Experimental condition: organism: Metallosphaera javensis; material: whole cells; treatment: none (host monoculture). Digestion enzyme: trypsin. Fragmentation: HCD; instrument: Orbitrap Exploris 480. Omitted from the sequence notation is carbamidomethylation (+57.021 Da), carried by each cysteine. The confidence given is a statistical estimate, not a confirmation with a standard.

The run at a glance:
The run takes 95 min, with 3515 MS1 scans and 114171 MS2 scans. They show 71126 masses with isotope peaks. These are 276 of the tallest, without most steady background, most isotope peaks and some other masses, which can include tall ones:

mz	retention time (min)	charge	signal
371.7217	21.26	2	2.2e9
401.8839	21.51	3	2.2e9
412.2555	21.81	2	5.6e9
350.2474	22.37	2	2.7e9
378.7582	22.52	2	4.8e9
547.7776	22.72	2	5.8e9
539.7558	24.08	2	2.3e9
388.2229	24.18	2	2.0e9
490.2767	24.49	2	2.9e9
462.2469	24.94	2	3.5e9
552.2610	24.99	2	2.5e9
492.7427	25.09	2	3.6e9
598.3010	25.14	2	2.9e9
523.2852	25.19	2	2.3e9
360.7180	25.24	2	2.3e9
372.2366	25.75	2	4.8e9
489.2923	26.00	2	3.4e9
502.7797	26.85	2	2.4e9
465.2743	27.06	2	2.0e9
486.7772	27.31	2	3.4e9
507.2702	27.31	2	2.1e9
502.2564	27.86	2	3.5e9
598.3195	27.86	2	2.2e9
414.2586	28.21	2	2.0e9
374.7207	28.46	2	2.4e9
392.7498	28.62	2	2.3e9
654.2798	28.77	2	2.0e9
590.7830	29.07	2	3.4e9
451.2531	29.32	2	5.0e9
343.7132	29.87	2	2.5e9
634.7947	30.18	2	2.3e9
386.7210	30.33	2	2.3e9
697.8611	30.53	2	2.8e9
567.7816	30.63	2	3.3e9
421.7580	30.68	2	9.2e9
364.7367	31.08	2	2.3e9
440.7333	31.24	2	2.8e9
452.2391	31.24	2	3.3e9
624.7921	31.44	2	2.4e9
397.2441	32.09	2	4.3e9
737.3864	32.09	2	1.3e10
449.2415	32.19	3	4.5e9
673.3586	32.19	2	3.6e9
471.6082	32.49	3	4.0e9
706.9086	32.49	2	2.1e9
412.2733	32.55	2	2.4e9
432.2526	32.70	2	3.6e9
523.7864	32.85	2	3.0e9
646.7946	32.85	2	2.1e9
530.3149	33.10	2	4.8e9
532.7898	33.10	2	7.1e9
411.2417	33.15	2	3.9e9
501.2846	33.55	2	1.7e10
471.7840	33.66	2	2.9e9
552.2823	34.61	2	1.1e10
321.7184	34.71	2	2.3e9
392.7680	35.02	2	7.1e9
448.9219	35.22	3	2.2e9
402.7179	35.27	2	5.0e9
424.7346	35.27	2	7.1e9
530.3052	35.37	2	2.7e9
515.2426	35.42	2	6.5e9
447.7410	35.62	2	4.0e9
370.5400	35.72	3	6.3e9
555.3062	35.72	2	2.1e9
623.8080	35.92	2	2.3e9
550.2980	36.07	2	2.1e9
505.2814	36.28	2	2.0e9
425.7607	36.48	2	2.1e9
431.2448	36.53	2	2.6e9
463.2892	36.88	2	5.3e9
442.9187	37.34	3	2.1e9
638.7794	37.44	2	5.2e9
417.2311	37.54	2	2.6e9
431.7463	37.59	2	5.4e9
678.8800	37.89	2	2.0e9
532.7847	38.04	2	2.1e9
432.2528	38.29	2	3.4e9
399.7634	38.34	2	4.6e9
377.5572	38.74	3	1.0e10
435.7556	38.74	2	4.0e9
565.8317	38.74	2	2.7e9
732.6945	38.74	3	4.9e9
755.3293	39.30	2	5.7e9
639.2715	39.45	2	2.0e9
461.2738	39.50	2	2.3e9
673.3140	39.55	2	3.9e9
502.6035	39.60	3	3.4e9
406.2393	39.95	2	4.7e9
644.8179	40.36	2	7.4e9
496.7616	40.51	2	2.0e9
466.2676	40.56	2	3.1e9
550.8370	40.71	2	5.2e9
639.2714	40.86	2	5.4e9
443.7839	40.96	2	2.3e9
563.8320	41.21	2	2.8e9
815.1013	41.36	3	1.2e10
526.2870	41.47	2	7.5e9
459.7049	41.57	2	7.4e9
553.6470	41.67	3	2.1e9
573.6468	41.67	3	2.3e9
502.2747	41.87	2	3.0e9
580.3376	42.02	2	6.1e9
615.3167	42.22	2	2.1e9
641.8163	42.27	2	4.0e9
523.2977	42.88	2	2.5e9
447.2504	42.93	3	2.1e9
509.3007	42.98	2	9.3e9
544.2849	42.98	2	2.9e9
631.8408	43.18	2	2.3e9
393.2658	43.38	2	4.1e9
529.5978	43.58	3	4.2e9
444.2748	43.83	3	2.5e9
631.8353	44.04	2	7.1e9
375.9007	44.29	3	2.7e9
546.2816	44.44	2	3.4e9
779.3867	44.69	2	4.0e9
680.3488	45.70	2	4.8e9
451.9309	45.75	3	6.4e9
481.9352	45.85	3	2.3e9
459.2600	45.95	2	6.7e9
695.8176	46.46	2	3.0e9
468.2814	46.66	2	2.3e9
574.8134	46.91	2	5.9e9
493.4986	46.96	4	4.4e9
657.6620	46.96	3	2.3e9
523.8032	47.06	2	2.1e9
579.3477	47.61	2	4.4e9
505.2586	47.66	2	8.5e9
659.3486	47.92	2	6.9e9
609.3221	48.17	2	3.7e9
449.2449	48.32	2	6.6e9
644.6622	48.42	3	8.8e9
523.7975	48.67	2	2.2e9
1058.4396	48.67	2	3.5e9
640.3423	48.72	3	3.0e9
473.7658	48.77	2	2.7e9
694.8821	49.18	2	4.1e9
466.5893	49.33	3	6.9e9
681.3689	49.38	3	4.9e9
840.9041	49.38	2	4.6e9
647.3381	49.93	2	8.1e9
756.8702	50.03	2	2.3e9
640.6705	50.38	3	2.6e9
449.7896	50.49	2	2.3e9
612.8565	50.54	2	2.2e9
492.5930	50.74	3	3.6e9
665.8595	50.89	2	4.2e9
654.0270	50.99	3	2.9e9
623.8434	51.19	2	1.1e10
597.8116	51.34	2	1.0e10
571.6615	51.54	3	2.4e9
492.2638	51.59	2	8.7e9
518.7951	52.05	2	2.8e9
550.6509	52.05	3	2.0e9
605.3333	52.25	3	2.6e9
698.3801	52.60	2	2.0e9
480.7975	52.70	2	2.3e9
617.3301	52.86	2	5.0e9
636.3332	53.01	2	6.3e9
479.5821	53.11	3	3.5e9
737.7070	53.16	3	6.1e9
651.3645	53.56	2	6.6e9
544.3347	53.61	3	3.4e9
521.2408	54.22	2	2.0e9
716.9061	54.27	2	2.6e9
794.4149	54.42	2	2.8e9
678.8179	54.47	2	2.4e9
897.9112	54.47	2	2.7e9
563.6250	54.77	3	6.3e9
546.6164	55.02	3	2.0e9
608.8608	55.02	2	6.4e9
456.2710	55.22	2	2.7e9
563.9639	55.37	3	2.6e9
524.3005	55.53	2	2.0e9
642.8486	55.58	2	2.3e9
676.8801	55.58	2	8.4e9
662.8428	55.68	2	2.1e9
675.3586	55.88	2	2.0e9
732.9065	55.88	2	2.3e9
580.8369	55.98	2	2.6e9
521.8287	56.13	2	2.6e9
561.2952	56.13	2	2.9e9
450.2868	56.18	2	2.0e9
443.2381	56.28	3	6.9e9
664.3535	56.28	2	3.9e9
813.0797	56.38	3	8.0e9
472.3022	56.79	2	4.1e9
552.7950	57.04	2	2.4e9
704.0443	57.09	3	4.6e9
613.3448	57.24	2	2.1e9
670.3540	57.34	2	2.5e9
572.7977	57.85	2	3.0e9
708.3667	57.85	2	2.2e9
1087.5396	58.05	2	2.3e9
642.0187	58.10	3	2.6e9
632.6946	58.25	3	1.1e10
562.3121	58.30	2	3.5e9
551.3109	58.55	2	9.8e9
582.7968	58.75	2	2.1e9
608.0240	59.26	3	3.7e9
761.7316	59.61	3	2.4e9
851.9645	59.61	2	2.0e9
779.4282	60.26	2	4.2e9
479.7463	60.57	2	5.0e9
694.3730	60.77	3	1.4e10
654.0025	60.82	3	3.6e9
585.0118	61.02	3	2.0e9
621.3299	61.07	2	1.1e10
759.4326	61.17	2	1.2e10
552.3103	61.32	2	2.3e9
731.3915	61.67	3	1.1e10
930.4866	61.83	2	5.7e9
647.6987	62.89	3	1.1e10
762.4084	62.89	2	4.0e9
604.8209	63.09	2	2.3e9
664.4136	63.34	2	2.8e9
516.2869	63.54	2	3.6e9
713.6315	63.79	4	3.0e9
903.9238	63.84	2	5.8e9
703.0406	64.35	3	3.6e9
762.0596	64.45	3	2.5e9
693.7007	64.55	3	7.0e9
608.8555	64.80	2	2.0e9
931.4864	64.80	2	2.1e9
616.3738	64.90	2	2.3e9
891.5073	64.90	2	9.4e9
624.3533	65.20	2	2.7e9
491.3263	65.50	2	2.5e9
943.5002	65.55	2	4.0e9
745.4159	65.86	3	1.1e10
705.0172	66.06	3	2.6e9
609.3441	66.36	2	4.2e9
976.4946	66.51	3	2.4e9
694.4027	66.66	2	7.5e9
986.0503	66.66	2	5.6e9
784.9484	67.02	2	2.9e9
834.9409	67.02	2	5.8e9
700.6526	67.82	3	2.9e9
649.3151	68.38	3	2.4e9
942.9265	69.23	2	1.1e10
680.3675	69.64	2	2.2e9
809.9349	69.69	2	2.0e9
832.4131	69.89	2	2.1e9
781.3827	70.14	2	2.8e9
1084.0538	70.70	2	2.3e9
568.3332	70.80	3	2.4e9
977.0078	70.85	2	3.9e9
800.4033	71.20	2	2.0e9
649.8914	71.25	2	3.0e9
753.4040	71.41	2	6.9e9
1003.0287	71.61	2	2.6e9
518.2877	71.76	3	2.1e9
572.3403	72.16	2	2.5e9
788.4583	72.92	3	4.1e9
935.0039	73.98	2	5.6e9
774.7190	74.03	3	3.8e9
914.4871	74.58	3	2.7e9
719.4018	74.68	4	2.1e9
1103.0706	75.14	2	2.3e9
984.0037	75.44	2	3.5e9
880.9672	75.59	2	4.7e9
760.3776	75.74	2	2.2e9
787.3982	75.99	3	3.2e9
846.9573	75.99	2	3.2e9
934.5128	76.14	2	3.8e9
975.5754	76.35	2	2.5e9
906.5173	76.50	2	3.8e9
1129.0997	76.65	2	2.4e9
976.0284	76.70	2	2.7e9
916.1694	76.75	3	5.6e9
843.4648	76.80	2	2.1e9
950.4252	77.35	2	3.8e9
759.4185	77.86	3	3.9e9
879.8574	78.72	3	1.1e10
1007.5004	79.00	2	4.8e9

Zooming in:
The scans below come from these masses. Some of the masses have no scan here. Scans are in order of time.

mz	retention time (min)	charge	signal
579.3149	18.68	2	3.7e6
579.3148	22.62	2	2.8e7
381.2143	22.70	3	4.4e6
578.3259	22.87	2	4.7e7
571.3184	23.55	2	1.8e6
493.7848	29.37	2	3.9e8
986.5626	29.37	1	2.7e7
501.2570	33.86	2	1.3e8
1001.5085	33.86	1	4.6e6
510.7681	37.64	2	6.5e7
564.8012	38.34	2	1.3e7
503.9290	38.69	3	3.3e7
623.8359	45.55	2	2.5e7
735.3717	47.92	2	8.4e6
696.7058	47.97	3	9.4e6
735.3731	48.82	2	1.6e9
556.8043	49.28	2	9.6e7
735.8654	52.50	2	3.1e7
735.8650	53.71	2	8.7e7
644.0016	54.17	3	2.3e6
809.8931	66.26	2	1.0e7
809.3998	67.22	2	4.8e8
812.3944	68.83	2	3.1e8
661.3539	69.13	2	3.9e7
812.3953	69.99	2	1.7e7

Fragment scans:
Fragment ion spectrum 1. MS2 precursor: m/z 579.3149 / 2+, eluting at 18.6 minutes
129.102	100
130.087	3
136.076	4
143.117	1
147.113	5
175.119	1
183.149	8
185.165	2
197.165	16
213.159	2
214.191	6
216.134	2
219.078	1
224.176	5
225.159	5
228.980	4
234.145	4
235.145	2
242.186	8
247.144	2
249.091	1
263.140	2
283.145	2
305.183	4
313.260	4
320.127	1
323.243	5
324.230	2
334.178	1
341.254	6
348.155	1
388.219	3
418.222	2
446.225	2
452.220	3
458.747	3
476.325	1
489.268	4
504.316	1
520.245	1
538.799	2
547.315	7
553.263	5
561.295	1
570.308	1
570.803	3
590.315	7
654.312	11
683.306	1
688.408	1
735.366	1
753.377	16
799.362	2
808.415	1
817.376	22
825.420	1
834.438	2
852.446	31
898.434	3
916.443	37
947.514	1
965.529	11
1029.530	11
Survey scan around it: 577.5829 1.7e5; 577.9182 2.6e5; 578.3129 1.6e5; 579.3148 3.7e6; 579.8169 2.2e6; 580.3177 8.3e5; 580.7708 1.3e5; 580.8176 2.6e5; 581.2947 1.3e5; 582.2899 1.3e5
Leading candidate: KIVYTTM[Oxidation]ASK
Estimated confidence: 99%
Alternatives: -
Fragment matches:
  147.113 y1
  234.145 y2
  305.183 y3
  452.220 y4
  553.263 y5
  654.312 y6
  817.376 y7
  916.443 y8
  1029.530 y9
  242.186 b2
  341.254 b3
  504.316 b4
  129.102 y1-18
  130.087 y1-17
  216.134 y2-18
  388.219 y4-64
  489.268 y5-64
  590.315 y6-64
  753.377 y7-64
  799.362 y7-18
  852.446 y8-64
  898.434 y8-18
  965.529 y9-64
  224.176 b2-18
  225.159 b2-17
  323.243 b3-18
  324.230 b3-17
  688.408 b6-18
  418.222 b7-18(2+)
  947.514 b9-64
  214.191 a2
  313.260 a3
  476.325 a4
  547.315 p-64(2+)
  570.308 p-18(2+)
  570.803 p-17(2+)
  185.165 int IV-28
  213.159 int IV
  219.078 int M[Oxidation]A
  235.145 int VY-28
  249.091 int TM[Oxidation]
  263.140 int VY
  320.127 int TM[Oxidation]A
  136.076 imm. Y

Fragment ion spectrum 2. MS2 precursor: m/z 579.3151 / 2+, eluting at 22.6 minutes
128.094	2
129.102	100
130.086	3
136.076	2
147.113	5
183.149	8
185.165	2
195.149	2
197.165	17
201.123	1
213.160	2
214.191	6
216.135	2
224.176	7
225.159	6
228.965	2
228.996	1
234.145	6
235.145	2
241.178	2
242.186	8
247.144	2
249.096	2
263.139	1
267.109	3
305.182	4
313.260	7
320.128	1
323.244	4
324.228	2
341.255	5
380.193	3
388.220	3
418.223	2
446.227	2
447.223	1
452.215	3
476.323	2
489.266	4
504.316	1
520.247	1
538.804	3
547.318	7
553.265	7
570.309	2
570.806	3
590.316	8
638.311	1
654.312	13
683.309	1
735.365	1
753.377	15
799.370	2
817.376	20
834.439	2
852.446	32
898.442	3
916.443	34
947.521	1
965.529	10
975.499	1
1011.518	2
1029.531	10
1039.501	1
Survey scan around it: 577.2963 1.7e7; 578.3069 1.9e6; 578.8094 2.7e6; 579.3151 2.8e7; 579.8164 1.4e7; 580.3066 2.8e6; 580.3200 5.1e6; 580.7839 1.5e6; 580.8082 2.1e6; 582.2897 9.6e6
The same precursor as scan 1, but 4 min later. Recurring here: that scan's y2, y3, y4, y5, y6, y7, y8 and y9.
Leading candidate: KIVYTTM[Oxidation]ASK
Estimated confidence: 99%
Alternatives: -
Fragment matches:
  147.113 y1
  234.145 y2
  305.182 y3
  452.215 y4
  553.265 y5
  654.312 y6
  817.376 y7
  916.443 y8
  1029.531 y9
  242.186 b2
  341.255 b3
  504.316 b4
  1011.518 b9
  129.102 y1-18
  130.086 y1-17
  216.135 y2-18
  388.220 y4-64
  489.266 y5-64
  590.316 y6-64
  753.377 y7-64
  799.370 y7-18
  852.446 y8-64
  898.442 y8-18
  965.529 y9-64
  224.176 b2-18
  225.159 b2-17
  323.244 b3-18
  324.228 b3-17
  418.223 b7-18(2+)
  947.521 b9-64
  214.191 a2
  313.260 a3
  476.323 a4
  547.318 p-64(2+)
  570.309 p-18(2+)
  570.806 p-17(2+)
  185.165 int IV-28
  213.160 int IV
  235.145 int VY-28
  263.139 int VY
  320.128 int TM[Oxidation]A
  136.076 imm. Y

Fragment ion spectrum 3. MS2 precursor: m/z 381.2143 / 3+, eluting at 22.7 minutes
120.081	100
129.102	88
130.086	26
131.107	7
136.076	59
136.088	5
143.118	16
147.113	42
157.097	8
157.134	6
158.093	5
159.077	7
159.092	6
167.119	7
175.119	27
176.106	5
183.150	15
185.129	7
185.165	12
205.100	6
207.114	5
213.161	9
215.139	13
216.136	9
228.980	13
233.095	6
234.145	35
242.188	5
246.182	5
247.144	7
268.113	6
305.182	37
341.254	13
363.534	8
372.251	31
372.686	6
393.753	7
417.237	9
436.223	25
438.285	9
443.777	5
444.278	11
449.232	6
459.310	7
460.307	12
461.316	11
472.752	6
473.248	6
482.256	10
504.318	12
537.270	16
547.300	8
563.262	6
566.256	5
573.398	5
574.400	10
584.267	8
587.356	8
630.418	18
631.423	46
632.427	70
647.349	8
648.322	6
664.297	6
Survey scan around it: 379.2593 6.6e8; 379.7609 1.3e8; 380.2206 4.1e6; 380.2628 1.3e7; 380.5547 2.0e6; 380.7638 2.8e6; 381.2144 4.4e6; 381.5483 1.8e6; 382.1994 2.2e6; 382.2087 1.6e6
Relative to scan 1, this peptide measures about 15.99 Da lighter. Recurring here: scan 1's b2, b3, b4, y1, y2 and y3. Shifted by that mass: that scan's y4 to 436.223, y5 to 537.270.
Leading candidate: KIVYTTMASK
Estimated confidence: 99%
Alternatives: -
Fragment matches:
  147.113 y1
  234.145 y2
  305.182 y3
  436.223 y4
  537.270 y5
  242.188 b2
  341.254 b3
  504.318 b4
  129.102 y1-18
  130.086 y1-17
  216.136 y2-18
  587.356 b5-18
  136.076 imm. Y

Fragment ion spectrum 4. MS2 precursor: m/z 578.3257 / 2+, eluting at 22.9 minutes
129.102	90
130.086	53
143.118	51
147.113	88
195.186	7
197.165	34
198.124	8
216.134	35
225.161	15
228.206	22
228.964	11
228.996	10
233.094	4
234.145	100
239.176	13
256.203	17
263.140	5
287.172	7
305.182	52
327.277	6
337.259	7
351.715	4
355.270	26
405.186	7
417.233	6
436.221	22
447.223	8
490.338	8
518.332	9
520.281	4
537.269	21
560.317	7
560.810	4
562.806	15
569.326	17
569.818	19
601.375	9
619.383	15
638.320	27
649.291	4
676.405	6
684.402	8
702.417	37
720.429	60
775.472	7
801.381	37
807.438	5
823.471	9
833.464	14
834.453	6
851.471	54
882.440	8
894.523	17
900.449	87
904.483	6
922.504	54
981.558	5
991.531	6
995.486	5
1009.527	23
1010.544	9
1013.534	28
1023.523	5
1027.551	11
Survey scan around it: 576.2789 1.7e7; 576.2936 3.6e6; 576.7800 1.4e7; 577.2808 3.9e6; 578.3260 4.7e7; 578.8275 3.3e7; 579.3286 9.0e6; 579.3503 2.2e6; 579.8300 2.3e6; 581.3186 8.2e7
Against scan 3, the neutral mass is about 14.02 Da heavier. Recurring here: scan 3's y1, y2, y3, y4 and y5. Shifted by that mass: that scan's b2 to 256.203, b3 to 355.270, b4 to 518.332.
Leading candidate: K[Methyl]IVYTTMASK
Estimated confidence: 90%
Alternatives: -
Fragment matches:
  147.113 y1
  234.145 y2
  305.182 y3
  436.221 y4
  537.269 y5
  638.320 y6
  801.381 y7
  900.449 y8
  1013.534 y9
  256.203 b2
  355.270 b3
  518.332 b4
  619.383 b5
  720.429 b6
  851.471 b7
  922.504 b8
  1009.527 b9
  129.102 y1-18
  130.086 y1-17
  216.134 y2-18
  287.172 y3-18
  882.440 y8-18
  239.176 b2-17
  337.259 b3-18
  601.375 b5-18
  702.417 b6-18
  351.715 b6-18(2+)
  833.464 b7-18
  834.453 b7-17
  417.233 b7-18(2+)
  904.483 b8-18
  991.531 b9-18
  228.206 a2
  327.277 a3
  490.338 a4
  823.471 a7
  569.326 p-18(2+)
  569.818 p-17(2+)
  233.094 int TM
  263.140 int VY

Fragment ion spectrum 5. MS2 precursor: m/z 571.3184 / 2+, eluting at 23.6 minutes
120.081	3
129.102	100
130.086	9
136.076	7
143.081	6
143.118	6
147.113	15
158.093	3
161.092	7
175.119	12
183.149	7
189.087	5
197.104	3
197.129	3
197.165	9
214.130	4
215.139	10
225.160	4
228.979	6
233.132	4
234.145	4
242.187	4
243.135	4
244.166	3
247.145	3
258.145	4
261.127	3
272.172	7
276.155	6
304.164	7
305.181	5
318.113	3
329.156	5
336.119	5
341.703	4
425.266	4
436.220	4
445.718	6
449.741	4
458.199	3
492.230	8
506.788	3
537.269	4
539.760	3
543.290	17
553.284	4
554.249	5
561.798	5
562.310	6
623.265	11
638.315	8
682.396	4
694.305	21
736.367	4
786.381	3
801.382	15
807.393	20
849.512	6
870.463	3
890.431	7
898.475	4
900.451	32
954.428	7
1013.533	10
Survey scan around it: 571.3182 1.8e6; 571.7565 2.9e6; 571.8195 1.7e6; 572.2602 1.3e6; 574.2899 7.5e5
Same neutral mass as scan 3, in a different charge state. Shared peaks include scan 3's b2, y1, y2, y3, y4 and y5.
Leading candidate: KIVYTTMASK
Estimated confidence: 99%
Alternatives: -
Fragment matches:
  147.113 y1
  234.145 y2
  305.181 y3
  436.220 y4
  537.269 y5
  638.315 y6
  801.382 y7
  900.451 y8
  1013.533 y9
  242.187 b2
  129.102 y1-18
  130.086 y1-17
  225.160 b2-17
  562.310 p-18(2+)
  136.076 imm. Y

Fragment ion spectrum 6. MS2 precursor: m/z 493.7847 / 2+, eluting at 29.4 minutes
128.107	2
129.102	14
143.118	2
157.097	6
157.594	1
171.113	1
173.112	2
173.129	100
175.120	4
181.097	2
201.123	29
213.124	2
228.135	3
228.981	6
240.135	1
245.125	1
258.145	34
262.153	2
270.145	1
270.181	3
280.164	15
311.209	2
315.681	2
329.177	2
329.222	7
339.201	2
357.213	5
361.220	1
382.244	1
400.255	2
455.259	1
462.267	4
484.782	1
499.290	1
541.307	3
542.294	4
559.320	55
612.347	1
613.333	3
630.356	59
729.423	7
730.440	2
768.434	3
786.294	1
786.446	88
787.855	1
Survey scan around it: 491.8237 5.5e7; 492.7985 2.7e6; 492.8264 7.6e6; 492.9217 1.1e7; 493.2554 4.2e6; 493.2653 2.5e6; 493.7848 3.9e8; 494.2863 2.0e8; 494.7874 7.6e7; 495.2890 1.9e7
Leading candidate: SLGVAPTVSR
Estimated confidence: 99%
Alternatives: -
Fragment matches:
  175.120 y1
  262.153 y2
  361.220 y3
  462.267 y4
  559.320 y5
  280.164 y5(2+)
  630.356 y6
  315.681 y6(2+)
  729.423 y7
  786.446 y8
  201.123 b2
  258.145 b3
  357.213 b4
  245.125 y2-17
  541.307 y5-18
  542.294 y5-17
  612.347 y6-18
  613.333 y6-17
  768.434 y8-18
  240.135 b3-18
  339.201 b4-18
  173.129 a2
  484.782 p-18(2+)
  129.102 int GV-28
  143.118 int LG-28
  157.097 int GV
  171.113 int LG
  228.135 int GVA
  270.145 int APT
  270.181 int LGV

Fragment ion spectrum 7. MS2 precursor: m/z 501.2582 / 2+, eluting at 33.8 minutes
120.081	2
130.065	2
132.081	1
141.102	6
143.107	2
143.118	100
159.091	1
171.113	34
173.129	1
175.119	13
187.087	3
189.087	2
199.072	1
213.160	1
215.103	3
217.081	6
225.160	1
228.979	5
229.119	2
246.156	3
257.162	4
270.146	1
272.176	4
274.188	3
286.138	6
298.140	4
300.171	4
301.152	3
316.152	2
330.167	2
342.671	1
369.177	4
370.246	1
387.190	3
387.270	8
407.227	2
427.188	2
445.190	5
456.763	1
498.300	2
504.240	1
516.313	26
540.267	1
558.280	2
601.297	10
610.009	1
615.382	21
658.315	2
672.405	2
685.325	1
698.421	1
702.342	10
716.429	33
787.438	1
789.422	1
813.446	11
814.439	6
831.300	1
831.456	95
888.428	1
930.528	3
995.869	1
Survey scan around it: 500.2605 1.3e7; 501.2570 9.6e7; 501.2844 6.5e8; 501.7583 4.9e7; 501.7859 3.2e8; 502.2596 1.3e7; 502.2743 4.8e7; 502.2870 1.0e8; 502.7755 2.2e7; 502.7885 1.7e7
Leading candidate: LWTPEEAR
Estimated confidence: 90%
Alternatives: -
Fragment matches:
  175.119 y1
  246.156 y2
  504.240 y4
  601.297 y5
  301.152 y5(2+)
  702.342 y6
  888.428 y7
  300.171 b2
  685.325 y6-17
  342.671 y6-18(2+)
  272.176 a2
  159.091 imm. W
Likely also present: AVDTVEIVR/2 at m/z 501.28, with b2 171.113, y2 274.188, b3 286.138, b4 387.190, y3 387.270, y4 516.313, y5 615.382, y6 716.429, y7 831.456, y8 930.528

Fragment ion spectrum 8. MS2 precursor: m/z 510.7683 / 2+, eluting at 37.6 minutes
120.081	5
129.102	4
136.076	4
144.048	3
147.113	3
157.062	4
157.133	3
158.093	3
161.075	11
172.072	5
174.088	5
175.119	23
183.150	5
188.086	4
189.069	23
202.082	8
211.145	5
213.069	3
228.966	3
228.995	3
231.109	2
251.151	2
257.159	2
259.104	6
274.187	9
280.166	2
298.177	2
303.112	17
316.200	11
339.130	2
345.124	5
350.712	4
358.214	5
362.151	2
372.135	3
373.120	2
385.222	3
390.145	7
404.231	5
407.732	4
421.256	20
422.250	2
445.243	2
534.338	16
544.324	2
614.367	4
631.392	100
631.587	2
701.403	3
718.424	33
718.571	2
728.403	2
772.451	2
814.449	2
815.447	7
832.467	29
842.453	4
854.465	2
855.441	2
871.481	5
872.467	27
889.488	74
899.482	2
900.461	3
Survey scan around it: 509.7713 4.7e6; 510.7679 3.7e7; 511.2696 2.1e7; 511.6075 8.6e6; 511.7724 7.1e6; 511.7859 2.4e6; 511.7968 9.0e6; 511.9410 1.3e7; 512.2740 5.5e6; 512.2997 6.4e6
Leading candidate: MGNSPLFVR
Estimated confidence: 99%
Alternatives: -
Fragment matches:
  175.119 y1
  274.187 y2
  421.256 y3
  534.338 y4
  631.392 y5
  316.200 y5(2+)
  718.424 y6
  832.467 y7
  889.488 y8
  445.243 y8(2+)
  189.069 b2
  303.112 b3
  390.145 b4
  158.093 y1-17
  257.159 y2-17
  404.231 y3-17
  614.367 y5-17
  701.403 y6-17
  350.712 y6-18(2+)
  814.449 y7-18
  815.447 y7-17
  407.732 y7-18(2+)
  871.481 y8-18
  872.467 y8-17
  372.135 b4-18
  373.120 b4-17
  161.075 a2
  362.151 a4
  172.072 int GN
  174.088 int NS-28
  183.150 int PL-28
  202.082 int NS
  211.145 int PL
  259.104 int GNS
  280.166 int SPL-18
  298.177 int SPL
  358.214 int PLF
  120.081 imm. F

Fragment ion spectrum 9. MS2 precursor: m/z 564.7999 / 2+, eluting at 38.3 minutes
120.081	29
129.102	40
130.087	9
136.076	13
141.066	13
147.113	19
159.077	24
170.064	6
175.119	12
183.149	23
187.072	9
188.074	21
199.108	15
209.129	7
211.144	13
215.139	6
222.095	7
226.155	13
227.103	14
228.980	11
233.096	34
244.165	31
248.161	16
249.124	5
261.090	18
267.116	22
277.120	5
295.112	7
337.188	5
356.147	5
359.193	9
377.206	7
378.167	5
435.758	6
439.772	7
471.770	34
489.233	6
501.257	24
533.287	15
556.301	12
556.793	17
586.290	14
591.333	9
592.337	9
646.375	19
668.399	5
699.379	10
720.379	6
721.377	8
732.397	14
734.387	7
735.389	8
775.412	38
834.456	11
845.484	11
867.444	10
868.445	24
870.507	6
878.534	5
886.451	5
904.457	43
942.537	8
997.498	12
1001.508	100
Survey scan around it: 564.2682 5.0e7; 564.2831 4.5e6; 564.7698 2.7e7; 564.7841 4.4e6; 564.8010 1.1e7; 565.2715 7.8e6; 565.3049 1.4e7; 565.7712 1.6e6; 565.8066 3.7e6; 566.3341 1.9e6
Leading candidate: GEPLVM[Oxidation]EIPK
Estimated confidence: 98%
Alternatives: -
Fragment matches:
  147.113 y1
  244.165 y2
  732.397 y6
  845.484 y7
  942.537 y8
  471.770 y8(2+)
  187.072 b2
  129.102 y1-18
  130.087 y1-17
  226.155 y2-18
  668.399 y6-64
  878.534 y8-64
  439.772 y8-64(2+)
  159.077 a2
Likely also present: MEFETIETK/2 at m/z 564.27, with y2 248.161, b2 261.090, y3 377.206, y5 591.333, y6 720.379, y7 867.444

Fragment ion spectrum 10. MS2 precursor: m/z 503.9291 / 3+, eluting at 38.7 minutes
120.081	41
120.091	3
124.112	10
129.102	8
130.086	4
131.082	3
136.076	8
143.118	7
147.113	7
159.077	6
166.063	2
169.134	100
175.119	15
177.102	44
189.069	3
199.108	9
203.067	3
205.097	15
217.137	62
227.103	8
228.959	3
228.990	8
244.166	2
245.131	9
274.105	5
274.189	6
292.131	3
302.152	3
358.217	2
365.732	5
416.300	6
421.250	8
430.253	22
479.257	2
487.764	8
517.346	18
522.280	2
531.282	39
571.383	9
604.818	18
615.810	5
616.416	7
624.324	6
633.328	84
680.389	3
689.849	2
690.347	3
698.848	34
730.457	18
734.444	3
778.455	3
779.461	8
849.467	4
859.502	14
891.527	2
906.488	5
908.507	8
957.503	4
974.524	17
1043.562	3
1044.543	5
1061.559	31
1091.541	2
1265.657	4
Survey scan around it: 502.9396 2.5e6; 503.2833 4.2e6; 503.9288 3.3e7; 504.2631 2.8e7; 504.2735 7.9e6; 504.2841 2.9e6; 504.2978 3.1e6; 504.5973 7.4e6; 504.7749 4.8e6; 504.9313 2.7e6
Leading candidate: LMGFSDENVTK[Methyl]VR
Estimated confidence: 90%
Alternatives: -
Fragment matches:
  175.119 y1
  274.189 y2
  416.300 y3
  517.346 y4
  616.416 y5
  730.457 y6
  365.732 y6(2+)
  859.502 y7
  430.253 y7(2+)
  974.524 y8
  487.764 y8(2+)
  1061.559 y9
  531.282 y9(2+)
  604.818 y10(2+)
  1265.657 y11
  633.328 y11(2+)
  698.848 y12(2+)
  245.131 b2
  302.152 b3
  421.250 y7-18(2+)
  957.503 y8-17
  479.257 y8-17(2+)
  1043.562 y9-18
  1044.543 y9-17
  522.280 y9-18(2+)
  624.324 y11-18(2+)
  689.849 y12-18(2+)
  217.137 a2
  177.102 int GF-28
  189.069 int MG
  203.067 int SD
  205.097 int GF
  244.166 int TK[Methyl]
  292.131 int GFS
  120.081 imm. F
  690.347 y12-18(2+) isotope

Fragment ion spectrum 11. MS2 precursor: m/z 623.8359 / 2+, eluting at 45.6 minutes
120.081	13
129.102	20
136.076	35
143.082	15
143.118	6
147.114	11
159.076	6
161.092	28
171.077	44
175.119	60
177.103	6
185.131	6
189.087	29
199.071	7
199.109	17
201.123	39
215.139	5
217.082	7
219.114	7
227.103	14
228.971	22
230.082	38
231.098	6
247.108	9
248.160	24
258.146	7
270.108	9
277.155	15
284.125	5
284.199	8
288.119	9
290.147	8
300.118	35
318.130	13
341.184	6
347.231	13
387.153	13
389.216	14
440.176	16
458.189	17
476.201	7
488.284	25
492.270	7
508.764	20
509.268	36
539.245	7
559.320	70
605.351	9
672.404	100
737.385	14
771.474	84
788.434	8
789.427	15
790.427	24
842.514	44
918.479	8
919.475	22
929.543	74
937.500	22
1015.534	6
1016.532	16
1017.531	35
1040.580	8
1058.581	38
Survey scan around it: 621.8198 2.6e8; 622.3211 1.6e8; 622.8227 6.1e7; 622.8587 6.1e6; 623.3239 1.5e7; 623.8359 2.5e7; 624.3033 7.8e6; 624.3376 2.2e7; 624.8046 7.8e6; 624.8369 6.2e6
Leading candidate: STESAVIAVVN[Deamidated]R
Estimated confidence: 99%
Alternatives: -
Fragment matches:
  175.119 y1
  290.147 y2
  389.216 y3
  488.284 y4
  559.320 y5
  672.404 y6
  771.474 y7
  842.514 y8
  929.543 y9
  1058.581 y10
  189.087 b2
  318.130 b3
  476.201 b5
  1040.580 y10-18
  171.077 b2-18
  300.118 b3-18
  387.153 b4-18
  458.189 b5-18
  161.092 a2
  159.076 int SA
  185.131 int IA
  199.071 int ES-18
  217.082 int ES
  231.098 int TE
  258.146 int SAV
  270.108 int ESA-18
  284.199 int AVI
  288.119 int ESA

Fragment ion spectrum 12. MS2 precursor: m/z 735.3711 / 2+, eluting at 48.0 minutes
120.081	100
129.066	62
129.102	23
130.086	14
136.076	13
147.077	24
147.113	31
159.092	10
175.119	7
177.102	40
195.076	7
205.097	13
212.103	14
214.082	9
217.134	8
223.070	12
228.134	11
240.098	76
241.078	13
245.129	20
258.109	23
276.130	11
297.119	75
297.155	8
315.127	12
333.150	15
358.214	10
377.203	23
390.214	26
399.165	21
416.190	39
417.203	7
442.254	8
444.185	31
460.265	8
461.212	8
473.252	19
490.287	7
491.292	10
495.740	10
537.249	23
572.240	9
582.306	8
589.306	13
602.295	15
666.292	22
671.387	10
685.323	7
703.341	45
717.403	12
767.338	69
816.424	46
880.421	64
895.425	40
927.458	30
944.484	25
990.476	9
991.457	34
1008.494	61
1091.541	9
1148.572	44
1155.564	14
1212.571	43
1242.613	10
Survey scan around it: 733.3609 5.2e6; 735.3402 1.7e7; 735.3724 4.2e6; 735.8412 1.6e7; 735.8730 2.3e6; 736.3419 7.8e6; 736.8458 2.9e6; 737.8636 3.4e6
Leading candidate: INSFIGSGGELGYR
Estimated confidence: 90%
Alternatives: -
Fragment matches:
  175.119 y1
  895.425 y9
  1008.494 y10
  1155.564 y11
  1242.613 y12
  228.134 b2
  297.155 b3-18
  120.081 imm. F
  136.076 imm. Y

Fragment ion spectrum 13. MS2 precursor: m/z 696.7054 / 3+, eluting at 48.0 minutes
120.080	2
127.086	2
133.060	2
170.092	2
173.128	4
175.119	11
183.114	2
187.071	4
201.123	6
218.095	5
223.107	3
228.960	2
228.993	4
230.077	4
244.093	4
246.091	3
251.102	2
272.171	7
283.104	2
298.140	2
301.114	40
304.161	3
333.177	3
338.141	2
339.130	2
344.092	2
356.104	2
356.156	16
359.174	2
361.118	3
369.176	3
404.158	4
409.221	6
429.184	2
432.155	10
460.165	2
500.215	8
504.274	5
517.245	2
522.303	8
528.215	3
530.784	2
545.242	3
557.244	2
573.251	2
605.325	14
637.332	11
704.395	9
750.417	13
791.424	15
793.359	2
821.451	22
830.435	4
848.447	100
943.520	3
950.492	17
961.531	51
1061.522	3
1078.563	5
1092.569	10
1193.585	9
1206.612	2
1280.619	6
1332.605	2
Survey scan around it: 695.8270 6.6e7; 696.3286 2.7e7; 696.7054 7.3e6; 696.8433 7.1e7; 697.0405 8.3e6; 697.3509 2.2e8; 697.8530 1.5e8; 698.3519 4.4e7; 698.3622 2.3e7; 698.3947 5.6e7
Leading candidate: S[Dehydrated]DKIIRLSDQEALDIAYR
Estimated confidence: 30%
Alternatives: SD[Dehydrated]KIIRLSDQEALDIAYR (prob. 25%); SDKIIRLS[Dehydrated]DQEALDIAYR (prob. 20%)
The fragments leave the site open.
Fragment matches under the best match:
  175.119 y1
  409.221 y3
  522.303 y4
  637.332 y5
  750.417 y6
  821.451 y7
  950.492 y8
  1078.563 y9
  1193.585 y10
  1280.619 y11
  1061.522 y9-17
  530.784 y9-18(2+)
  943.520 y16-18(2+)
  460.165 int SDQE

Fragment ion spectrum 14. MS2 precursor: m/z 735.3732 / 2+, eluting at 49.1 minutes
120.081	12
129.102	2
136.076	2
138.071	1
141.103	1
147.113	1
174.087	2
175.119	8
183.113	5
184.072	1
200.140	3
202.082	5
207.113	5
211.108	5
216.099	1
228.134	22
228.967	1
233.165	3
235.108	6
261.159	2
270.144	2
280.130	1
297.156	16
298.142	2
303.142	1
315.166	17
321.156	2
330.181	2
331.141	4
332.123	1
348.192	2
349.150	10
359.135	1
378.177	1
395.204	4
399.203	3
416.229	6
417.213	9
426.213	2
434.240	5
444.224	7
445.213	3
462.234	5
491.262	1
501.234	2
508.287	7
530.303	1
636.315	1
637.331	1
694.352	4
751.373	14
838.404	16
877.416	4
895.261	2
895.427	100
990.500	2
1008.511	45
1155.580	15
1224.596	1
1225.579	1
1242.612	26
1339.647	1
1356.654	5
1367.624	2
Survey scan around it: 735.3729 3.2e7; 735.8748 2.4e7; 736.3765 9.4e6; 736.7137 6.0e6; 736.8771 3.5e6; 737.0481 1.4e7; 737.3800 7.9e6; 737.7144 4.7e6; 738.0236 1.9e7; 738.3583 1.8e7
Same precursor as scan 12. The peaks in common include scan 12's b2, y1, y9, y10, y11 and y12.
Leading candidate: INSFIGSGGELGYR
Estimated confidence: 99%
Alternatives: -
Fragment matches:
  175.119 y1
  395.204 y3
  508.287 y4
  637.331 y5
  694.352 y6
  751.373 y7
  838.404 y8
  895.427 y9
  1008.511 y10
  1155.580 y11
  1242.612 y12
  1356.654 y13
  228.134 b2
  315.166 b3
  462.234 b4
  321.156 y2-17
  378.177 y3-17
  491.262 y4-17
  877.416 y9-18
  990.500 y10-18
  1224.596 y12-18
  1225.579 y12-17
  211.108 b2-17
  297.156 b3-18
  298.142 b3-17
  444.224 b4-18
  445.213 b4-17
  200.140 a2
  434.240 a4
  174.087 int NS-28
  184.072 int NS-18
  202.082 int NS
  207.113 int SF-28
  233.165 int FI-28
  235.108 int SF
  261.159 int FI
  330.181 int SFI-18
  331.141 int NSF-18
  348.192 int SFI
  349.150 int NSF
  120.081 imm. F
  136.076 imm. Y

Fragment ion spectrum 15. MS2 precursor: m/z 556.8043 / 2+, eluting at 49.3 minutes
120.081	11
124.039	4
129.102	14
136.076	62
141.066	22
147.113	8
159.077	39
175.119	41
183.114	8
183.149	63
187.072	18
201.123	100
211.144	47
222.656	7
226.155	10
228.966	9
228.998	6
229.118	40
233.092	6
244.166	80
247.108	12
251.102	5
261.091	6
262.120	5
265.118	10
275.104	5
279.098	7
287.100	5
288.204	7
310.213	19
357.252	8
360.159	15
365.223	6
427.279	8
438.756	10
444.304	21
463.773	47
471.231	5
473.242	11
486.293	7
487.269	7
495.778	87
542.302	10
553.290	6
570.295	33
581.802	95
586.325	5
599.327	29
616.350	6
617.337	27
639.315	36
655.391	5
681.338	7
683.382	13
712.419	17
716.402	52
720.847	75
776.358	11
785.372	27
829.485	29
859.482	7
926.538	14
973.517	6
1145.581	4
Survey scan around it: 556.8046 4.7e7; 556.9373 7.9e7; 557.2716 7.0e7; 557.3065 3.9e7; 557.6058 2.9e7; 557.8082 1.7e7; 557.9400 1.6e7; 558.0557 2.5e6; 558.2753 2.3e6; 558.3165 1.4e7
Compared with scan 9, the neutral mass is about 15.99 Da lighter. The peaks in common include that scan's b2, y1 and y2. Shifted by that mass, divided by the ion's charge: that scan's y6 to 716.402, y7 to 829.485, y8 to 926.538, y8(2+) to 463.773.
Leading candidate: GEPLVMEIPK
Estimated confidence: 99%
Alternatives: -
Fragment matches:
  147.113 y1
  244.166 y2
  357.252 y3
  486.293 y4
  617.337 y5
  716.402 y6
  829.485 y7
  926.538 y8
  463.773 y8(2+)
  187.072 b2
  129.102 y1-18
  226.155 y2-18
  599.327 y5-18
  159.077 a2
  310.213 int PLV
  360.159 int VME
  471.231 int MEIP
  473.242 int LVME
  570.295 int PLVME
  683.382 int PLVMEI

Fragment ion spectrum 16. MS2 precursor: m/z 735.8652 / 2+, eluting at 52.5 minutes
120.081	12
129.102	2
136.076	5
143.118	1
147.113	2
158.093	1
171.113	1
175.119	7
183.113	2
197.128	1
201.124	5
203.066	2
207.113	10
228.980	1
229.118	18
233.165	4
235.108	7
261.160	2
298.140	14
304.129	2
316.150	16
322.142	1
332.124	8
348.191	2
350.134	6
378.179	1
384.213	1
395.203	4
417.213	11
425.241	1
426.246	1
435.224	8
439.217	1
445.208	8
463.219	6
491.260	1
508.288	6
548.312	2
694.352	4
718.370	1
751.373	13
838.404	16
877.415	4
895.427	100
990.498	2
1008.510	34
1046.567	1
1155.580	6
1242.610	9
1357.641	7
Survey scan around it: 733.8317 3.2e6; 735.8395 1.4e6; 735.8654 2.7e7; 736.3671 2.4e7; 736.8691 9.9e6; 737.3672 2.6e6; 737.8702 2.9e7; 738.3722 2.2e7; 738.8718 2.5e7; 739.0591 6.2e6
Against scan 14, the neutral mass is about 0.98 Da heavier. Shared peaks include scan 14's y4, y6, y7, y8, y9, y10, y11 and y12. Moved by the same mass: that scan's b2 to 229.118, b3 to 316.150, b4 to 463.219, y13 to 1357.641.
Leading candidate: IN[Deamidated]SFIGSGGELGYR
Estimated confidence: 99%
Alternatives: -
Fragment matches:
  175.119 y1
  395.203 y3
  508.288 y4
  694.352 y6
  751.373 y7
  838.404 y8
  895.427 y9
  1008.510 y10
  1155.580 y11
  1242.610 y12
  1357.641 y13
  229.118 b2
  316.150 b3
  463.219 b4
  158.093 y1-17
  378.179 y3-17
  491.260 y4-17
  877.415 y9-18
  990.498 y10-18
  298.140 b3-18
  445.208 b4-18
  201.124 a2
  435.224 a4
  143.118 int IG-28
  171.113 int IG
  203.066 int N[Deamidated]S
  207.113 int SF-28
  233.165 int FI-28
  235.108 int SF
  261.160 int FI
  332.124 int N[Deamidated]SF-18
  348.191 int SFI
  350.134 int N[Deamidated]SF
  120.081 imm. F
  136.076 imm. Y

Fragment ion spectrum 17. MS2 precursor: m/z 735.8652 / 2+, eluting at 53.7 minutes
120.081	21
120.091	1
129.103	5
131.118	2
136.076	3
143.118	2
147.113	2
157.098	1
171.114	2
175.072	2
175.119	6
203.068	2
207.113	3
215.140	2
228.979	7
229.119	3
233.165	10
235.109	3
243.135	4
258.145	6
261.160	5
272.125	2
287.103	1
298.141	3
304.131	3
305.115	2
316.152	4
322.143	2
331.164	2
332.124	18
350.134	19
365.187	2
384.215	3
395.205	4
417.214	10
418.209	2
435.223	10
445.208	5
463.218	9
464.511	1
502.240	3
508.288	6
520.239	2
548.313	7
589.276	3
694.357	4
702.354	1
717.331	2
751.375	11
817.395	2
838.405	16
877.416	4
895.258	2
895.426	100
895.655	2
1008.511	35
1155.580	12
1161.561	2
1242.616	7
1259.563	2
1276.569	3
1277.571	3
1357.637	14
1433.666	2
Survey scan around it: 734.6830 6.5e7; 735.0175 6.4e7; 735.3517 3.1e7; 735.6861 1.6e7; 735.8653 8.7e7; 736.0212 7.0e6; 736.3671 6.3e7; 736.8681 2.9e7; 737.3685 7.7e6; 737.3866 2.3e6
Same precursor as scan 16. Recurring here: scan 16's y6, y7, y8, y9, y10, y11, y12 and y13.
Leading candidate: IN[Deamidated]SFIGSGGELGYR
Estimated confidence: 99%
Alternatives: -
Fragment matches:
  175.119 y1
  395.205 y3
  508.288 y4
  694.357 y6
  751.375 y7
  838.405 y8
  895.426 y9
  1008.511 y10
  1155.580 y11
  1242.616 y12
  1357.637 y13
  229.119 b2
  316.152 b3
  463.218 b4
  877.416 y9-18
  298.141 b3-18
  445.208 b4-18
  702.354 b7-18
  435.223 a4
  143.118 int IG-28
  171.114 int IG
  175.072 int N[Deamidated]S-28
  203.068 int N[Deamidated]S
  207.113 int SF-28
  215.140 int EL-28
  233.165 int FI-28
  235.109 int SF
  243.135 int EL
  258.145 int IGS
  261.160 int FI
  332.124 int N[Deamidated]SF-18
  350.134 int N[Deamidated]SF
  120.081 imm. F
  136.076 imm. Y

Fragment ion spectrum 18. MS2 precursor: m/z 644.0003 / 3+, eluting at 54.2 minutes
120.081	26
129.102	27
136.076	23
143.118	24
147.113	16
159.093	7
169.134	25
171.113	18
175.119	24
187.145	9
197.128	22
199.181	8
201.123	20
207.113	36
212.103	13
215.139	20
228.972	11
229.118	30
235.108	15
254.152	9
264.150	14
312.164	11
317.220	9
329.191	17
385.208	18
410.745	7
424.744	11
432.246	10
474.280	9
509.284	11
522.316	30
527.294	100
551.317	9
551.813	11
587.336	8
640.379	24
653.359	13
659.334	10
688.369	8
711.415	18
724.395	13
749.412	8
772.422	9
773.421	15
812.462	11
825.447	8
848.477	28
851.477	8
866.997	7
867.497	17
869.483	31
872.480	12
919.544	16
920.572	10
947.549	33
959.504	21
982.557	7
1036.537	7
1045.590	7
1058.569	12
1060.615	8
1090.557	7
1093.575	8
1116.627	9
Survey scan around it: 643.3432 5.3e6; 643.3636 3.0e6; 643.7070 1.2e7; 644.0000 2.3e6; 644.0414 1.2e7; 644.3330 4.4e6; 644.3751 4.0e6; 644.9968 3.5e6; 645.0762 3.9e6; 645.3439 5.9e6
Leading candidate: SFSTILTSGPNTAMPHLR
Estimated confidence: 90%
Alternatives: -
Fragment matches:
  175.119 y1
  522.316 y4
  653.359 y5
  724.395 y6
  825.447 y7
  1036.537 y9
  1093.575 y10
  235.108 b2
  207.113 a2
  120.081 imm. F

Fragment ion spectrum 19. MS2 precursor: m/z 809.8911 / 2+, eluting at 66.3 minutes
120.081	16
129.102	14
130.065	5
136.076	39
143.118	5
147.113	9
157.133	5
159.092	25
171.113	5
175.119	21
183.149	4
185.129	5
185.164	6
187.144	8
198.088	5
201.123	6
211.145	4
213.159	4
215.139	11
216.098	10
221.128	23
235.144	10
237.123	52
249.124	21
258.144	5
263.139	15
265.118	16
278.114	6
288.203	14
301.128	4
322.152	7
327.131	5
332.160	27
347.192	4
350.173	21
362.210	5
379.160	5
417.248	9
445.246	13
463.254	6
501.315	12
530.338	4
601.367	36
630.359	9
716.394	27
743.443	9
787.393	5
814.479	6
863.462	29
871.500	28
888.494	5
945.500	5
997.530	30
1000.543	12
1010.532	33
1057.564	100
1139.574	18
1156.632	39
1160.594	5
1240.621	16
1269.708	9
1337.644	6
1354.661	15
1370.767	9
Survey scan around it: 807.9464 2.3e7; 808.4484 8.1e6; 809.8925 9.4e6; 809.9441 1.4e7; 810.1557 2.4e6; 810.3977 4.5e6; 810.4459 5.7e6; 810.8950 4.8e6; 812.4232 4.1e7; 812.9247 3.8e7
Leading candidate: TYNTEFFN[Deamidated]ALELR
Estimated confidence: 99%
Alternatives: -
Fragment matches:
  175.119 y1
  288.203 y2
  417.248 y3
  601.367 y5
  716.394 y6
  863.462 y7
  1010.532 y8
  1139.574 y9
  1240.621 y10
  1354.661 y11
  265.118 b2
  379.160 b3
  1337.644 y11-17
  237.123 a2
  120.081 imm. F
  136.076 imm. Y

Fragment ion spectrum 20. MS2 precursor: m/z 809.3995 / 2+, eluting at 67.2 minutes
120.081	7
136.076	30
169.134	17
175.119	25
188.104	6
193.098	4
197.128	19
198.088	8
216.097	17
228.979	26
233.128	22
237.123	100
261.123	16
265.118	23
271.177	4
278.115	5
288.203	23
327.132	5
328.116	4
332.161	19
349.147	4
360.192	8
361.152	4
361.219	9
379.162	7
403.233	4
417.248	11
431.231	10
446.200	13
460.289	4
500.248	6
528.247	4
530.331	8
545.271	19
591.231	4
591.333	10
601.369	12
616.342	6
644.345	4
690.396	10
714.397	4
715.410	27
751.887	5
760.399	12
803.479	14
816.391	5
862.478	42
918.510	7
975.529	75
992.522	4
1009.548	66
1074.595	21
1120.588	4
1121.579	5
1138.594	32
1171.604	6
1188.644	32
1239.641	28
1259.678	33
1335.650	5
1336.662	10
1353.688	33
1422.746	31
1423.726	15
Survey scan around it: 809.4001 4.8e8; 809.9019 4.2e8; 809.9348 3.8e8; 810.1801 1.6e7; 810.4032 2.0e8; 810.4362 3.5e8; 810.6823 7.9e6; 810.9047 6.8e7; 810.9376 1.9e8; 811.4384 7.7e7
Against scan 19, the neutral mass is about 0.98 Da lighter. The peaks in common include scan 19's b2, b3, y1, y2, y3 and y5. Moved by the same mass: scan 19's y6 to 715.410, y7 to 862.478, y8 to 1009.548, y9 to 1138.594, y10 to 1239.641.
Leading candidate: TYNTEFFNALELR
Estimated confidence: 99%
Alternatives: -
Fragment matches:
  175.119 y1
  288.203 y2
  417.248 y3
  530.331 y4
  601.369 y5
  715.410 y6
  862.478 y7
  1009.548 y8
  1138.594 y9
  1239.641 y10
  1353.688 y11
  265.118 b2
  379.162 b3
  271.177 y2-17
  992.522 y8-17
  1120.588 y9-18
  1336.662 y11-17
  361.152 b3-18
  237.123 a2
  188.104 int NT-28
  198.088 int NT-18
  216.097 int NT
  278.115 int YN
  120.081 imm. F
  136.076 imm. Y
Likely also present: VPYANVGDLVMVSVR/2 at m/z 809.93, with b2 197.128, b3 360.192, y3 361.219, b4 431.231, y4 460.289, b5 545.271, y5 591.333, b6 644.345, y6 690.396, y7 803.479, b8 816.391, y8 918.510, y9 975.529, y10 1074.595, y11 1188.644, y12 1259.678, y13 1422.746

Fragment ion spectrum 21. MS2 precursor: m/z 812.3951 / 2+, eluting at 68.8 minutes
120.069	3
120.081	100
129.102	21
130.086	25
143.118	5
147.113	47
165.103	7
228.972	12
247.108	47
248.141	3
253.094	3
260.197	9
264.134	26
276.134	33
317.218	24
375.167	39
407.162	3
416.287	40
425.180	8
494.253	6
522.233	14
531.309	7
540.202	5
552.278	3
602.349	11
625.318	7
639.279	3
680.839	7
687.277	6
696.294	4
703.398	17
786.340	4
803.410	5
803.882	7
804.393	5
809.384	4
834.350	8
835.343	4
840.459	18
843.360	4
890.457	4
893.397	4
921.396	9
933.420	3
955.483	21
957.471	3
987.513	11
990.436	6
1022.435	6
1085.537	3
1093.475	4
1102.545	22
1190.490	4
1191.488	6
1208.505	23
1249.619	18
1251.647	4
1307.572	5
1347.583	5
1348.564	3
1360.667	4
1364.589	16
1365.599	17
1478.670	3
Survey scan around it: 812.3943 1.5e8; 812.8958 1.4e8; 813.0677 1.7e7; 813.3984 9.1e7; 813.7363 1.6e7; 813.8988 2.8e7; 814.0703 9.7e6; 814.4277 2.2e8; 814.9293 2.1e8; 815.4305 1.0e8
Leading candidate: [Acetyl]-GFQFFDHTADVGIK
Estimated confidence: 99%
Alternatives: -
Fragment matches:
  147.113 y1
  260.197 y2
  317.218 y3
  416.287 y4
  531.309 y5
  602.349 y6
  703.398 y7
  840.459 y8
  955.483 y9
  1102.545 y10
  1249.619 y11
  625.318 y11(2+)
  247.108 b2
  375.167 b3
  522.233 b4
  921.396 b7
  1022.435 b8
  1093.475 b9
  1208.505 b10
  1307.572 b11
  1364.589 b12
  129.102 y1-18
  130.086 y1-17
  1085.537 y10-17
  1360.667 y12-17
  1190.490 b10-18
  893.397 a7
  803.882 p-17(2+)
  248.141 int FQ-28
  253.094 int DH
  276.134 int FQ
  425.180 int DHTA
  120.081 imm. F
  1365.599 b12 isotope

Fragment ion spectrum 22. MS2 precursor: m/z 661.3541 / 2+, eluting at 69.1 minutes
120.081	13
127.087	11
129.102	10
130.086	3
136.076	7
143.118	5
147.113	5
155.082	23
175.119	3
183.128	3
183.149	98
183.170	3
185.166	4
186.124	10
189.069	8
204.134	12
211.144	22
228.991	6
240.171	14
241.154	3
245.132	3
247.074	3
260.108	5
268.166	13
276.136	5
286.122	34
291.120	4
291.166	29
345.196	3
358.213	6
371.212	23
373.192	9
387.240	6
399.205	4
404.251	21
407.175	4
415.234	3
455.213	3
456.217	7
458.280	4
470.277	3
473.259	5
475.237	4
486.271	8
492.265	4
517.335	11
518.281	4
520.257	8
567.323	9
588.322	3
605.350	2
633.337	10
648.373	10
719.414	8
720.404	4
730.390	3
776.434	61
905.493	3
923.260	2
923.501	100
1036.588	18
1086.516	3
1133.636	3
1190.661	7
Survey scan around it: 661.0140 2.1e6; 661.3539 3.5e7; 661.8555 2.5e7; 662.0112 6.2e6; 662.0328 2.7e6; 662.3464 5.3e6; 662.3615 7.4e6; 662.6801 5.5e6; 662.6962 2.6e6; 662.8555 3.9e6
Leading candidate: MGPIFGAMLLSGK
Estimated confidence: 99%
Alternatives: -
Fragment matches:
  147.113 y1
  204.134 y2
  291.166 y3
  404.251 y4
  517.335 y5
  648.373 y6
  719.414 y7
  776.434 y8
  923.501 y9
  1036.588 y10
  1133.636 y11
  567.323 y11(2+)
  1190.661 y12
  189.069 b2
  286.122 b3
  399.205 b4
  129.102 y1-18
  130.086 y1-17
  186.124 y2-18
  905.493 y9-18
  371.212 a4
  127.087 int GP-28
  155.082 int GP
  183.149 int PI-28
  211.144 int PI
  245.132 int ML
  260.108 int GAM
  268.166 int GPI
  276.136 int FGA
  358.213 int PIF
  373.192 int GAML
  407.175 int FGAM
  415.234 int GPIF
  486.271 int PIFGA
  120.081 imm. F

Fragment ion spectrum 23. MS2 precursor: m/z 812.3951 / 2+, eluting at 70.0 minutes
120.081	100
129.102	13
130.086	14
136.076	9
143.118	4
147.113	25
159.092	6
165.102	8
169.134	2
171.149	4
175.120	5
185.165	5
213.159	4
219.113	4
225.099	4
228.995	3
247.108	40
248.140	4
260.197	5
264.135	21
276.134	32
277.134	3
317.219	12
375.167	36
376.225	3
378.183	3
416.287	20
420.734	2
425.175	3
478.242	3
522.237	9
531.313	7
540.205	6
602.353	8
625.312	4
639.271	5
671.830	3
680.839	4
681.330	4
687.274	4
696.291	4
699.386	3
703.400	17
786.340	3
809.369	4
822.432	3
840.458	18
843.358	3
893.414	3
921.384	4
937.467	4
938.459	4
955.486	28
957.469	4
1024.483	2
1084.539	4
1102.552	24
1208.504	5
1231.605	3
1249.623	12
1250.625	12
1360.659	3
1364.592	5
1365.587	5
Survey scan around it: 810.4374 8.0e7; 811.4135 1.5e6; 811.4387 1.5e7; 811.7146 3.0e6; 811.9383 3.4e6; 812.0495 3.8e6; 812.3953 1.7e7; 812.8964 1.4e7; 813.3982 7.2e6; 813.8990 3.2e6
The same precursor as scan 21. Recurring here: that scan's y5, y6, y7, y8, y9, y10, y11 and y11(2+).
Leading candidate: [Acetyl]-GFQFFDHTADVGIK
Estimated confidence: 99%
Alternatives: -
Fragment matches:
  147.113 y1
  260.197 y2
  317.219 y3
  416.287 y4
  531.313 y5
  602.353 y6
  703.400 y7
  840.458 y8
  420.734 y8(2+)
  955.486 y9
  478.242 y9(2+)
  1102.552 y10
  1249.623 y11
  625.312 y11(2+)
  247.108 b2
  375.167 b3
  522.237 b4
  921.384 b7
  1208.504 b10
  1364.592 b12
  129.102 y1-18
  130.086 y1-17
  937.467 y9-18
  938.459 y9-17
  1084.539 y10-18
  1231.605 y11-18
  1360.659 y12-17
  219.113 a2
  248.140 int FQ-28
  276.134 int FQ
  120.081 imm. F
  1250.625 y11 isotope
  1365.587 b12 isotope

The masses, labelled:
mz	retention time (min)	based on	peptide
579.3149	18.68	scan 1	KIVYTTM[Oxidation]ASK
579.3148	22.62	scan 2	KIVYTTM[Oxidation]ASK
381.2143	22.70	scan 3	KIVYTTMASK
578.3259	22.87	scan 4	K[Methyl]IVYTTMASK
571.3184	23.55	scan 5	KIVYTTMASK
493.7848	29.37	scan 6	SLGVAPTVSR
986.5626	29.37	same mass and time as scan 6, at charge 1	SLGVAPTVSR
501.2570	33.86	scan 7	LWTPEEAR
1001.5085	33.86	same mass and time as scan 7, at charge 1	LWTPEEAR
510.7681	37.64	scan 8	MGNSPLFVR
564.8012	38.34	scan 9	GEPLVM[Oxidation]EIPK
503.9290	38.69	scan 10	LMGFSDENVTK[Methyl]VR
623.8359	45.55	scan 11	STESAVIAVVN[Deamidated]R
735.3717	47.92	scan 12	INSFIGSGGELGYR
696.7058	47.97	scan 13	S[Dehydrated]DKIIRLSDQEALDIAYR (only a guess)
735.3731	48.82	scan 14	INSFIGSGGELGYR
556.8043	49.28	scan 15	GEPLVMEIPK
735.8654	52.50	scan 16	IN[Deamidated]SFIGSGGELGYR
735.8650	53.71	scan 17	IN[Deamidated]SFIGSGGELGYR
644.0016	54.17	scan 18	SFSTILTSGPNTAMPHLR
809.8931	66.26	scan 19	TYNTEFFN[Deamidated]ALELR
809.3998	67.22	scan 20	TYNTEFFNALELR
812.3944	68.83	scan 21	[Acetyl]-GFQFFDHTADVGIK
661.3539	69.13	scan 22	MGPIFGAMLLSGK
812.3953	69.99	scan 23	[Acetyl]-GFQFFDHTADVGIK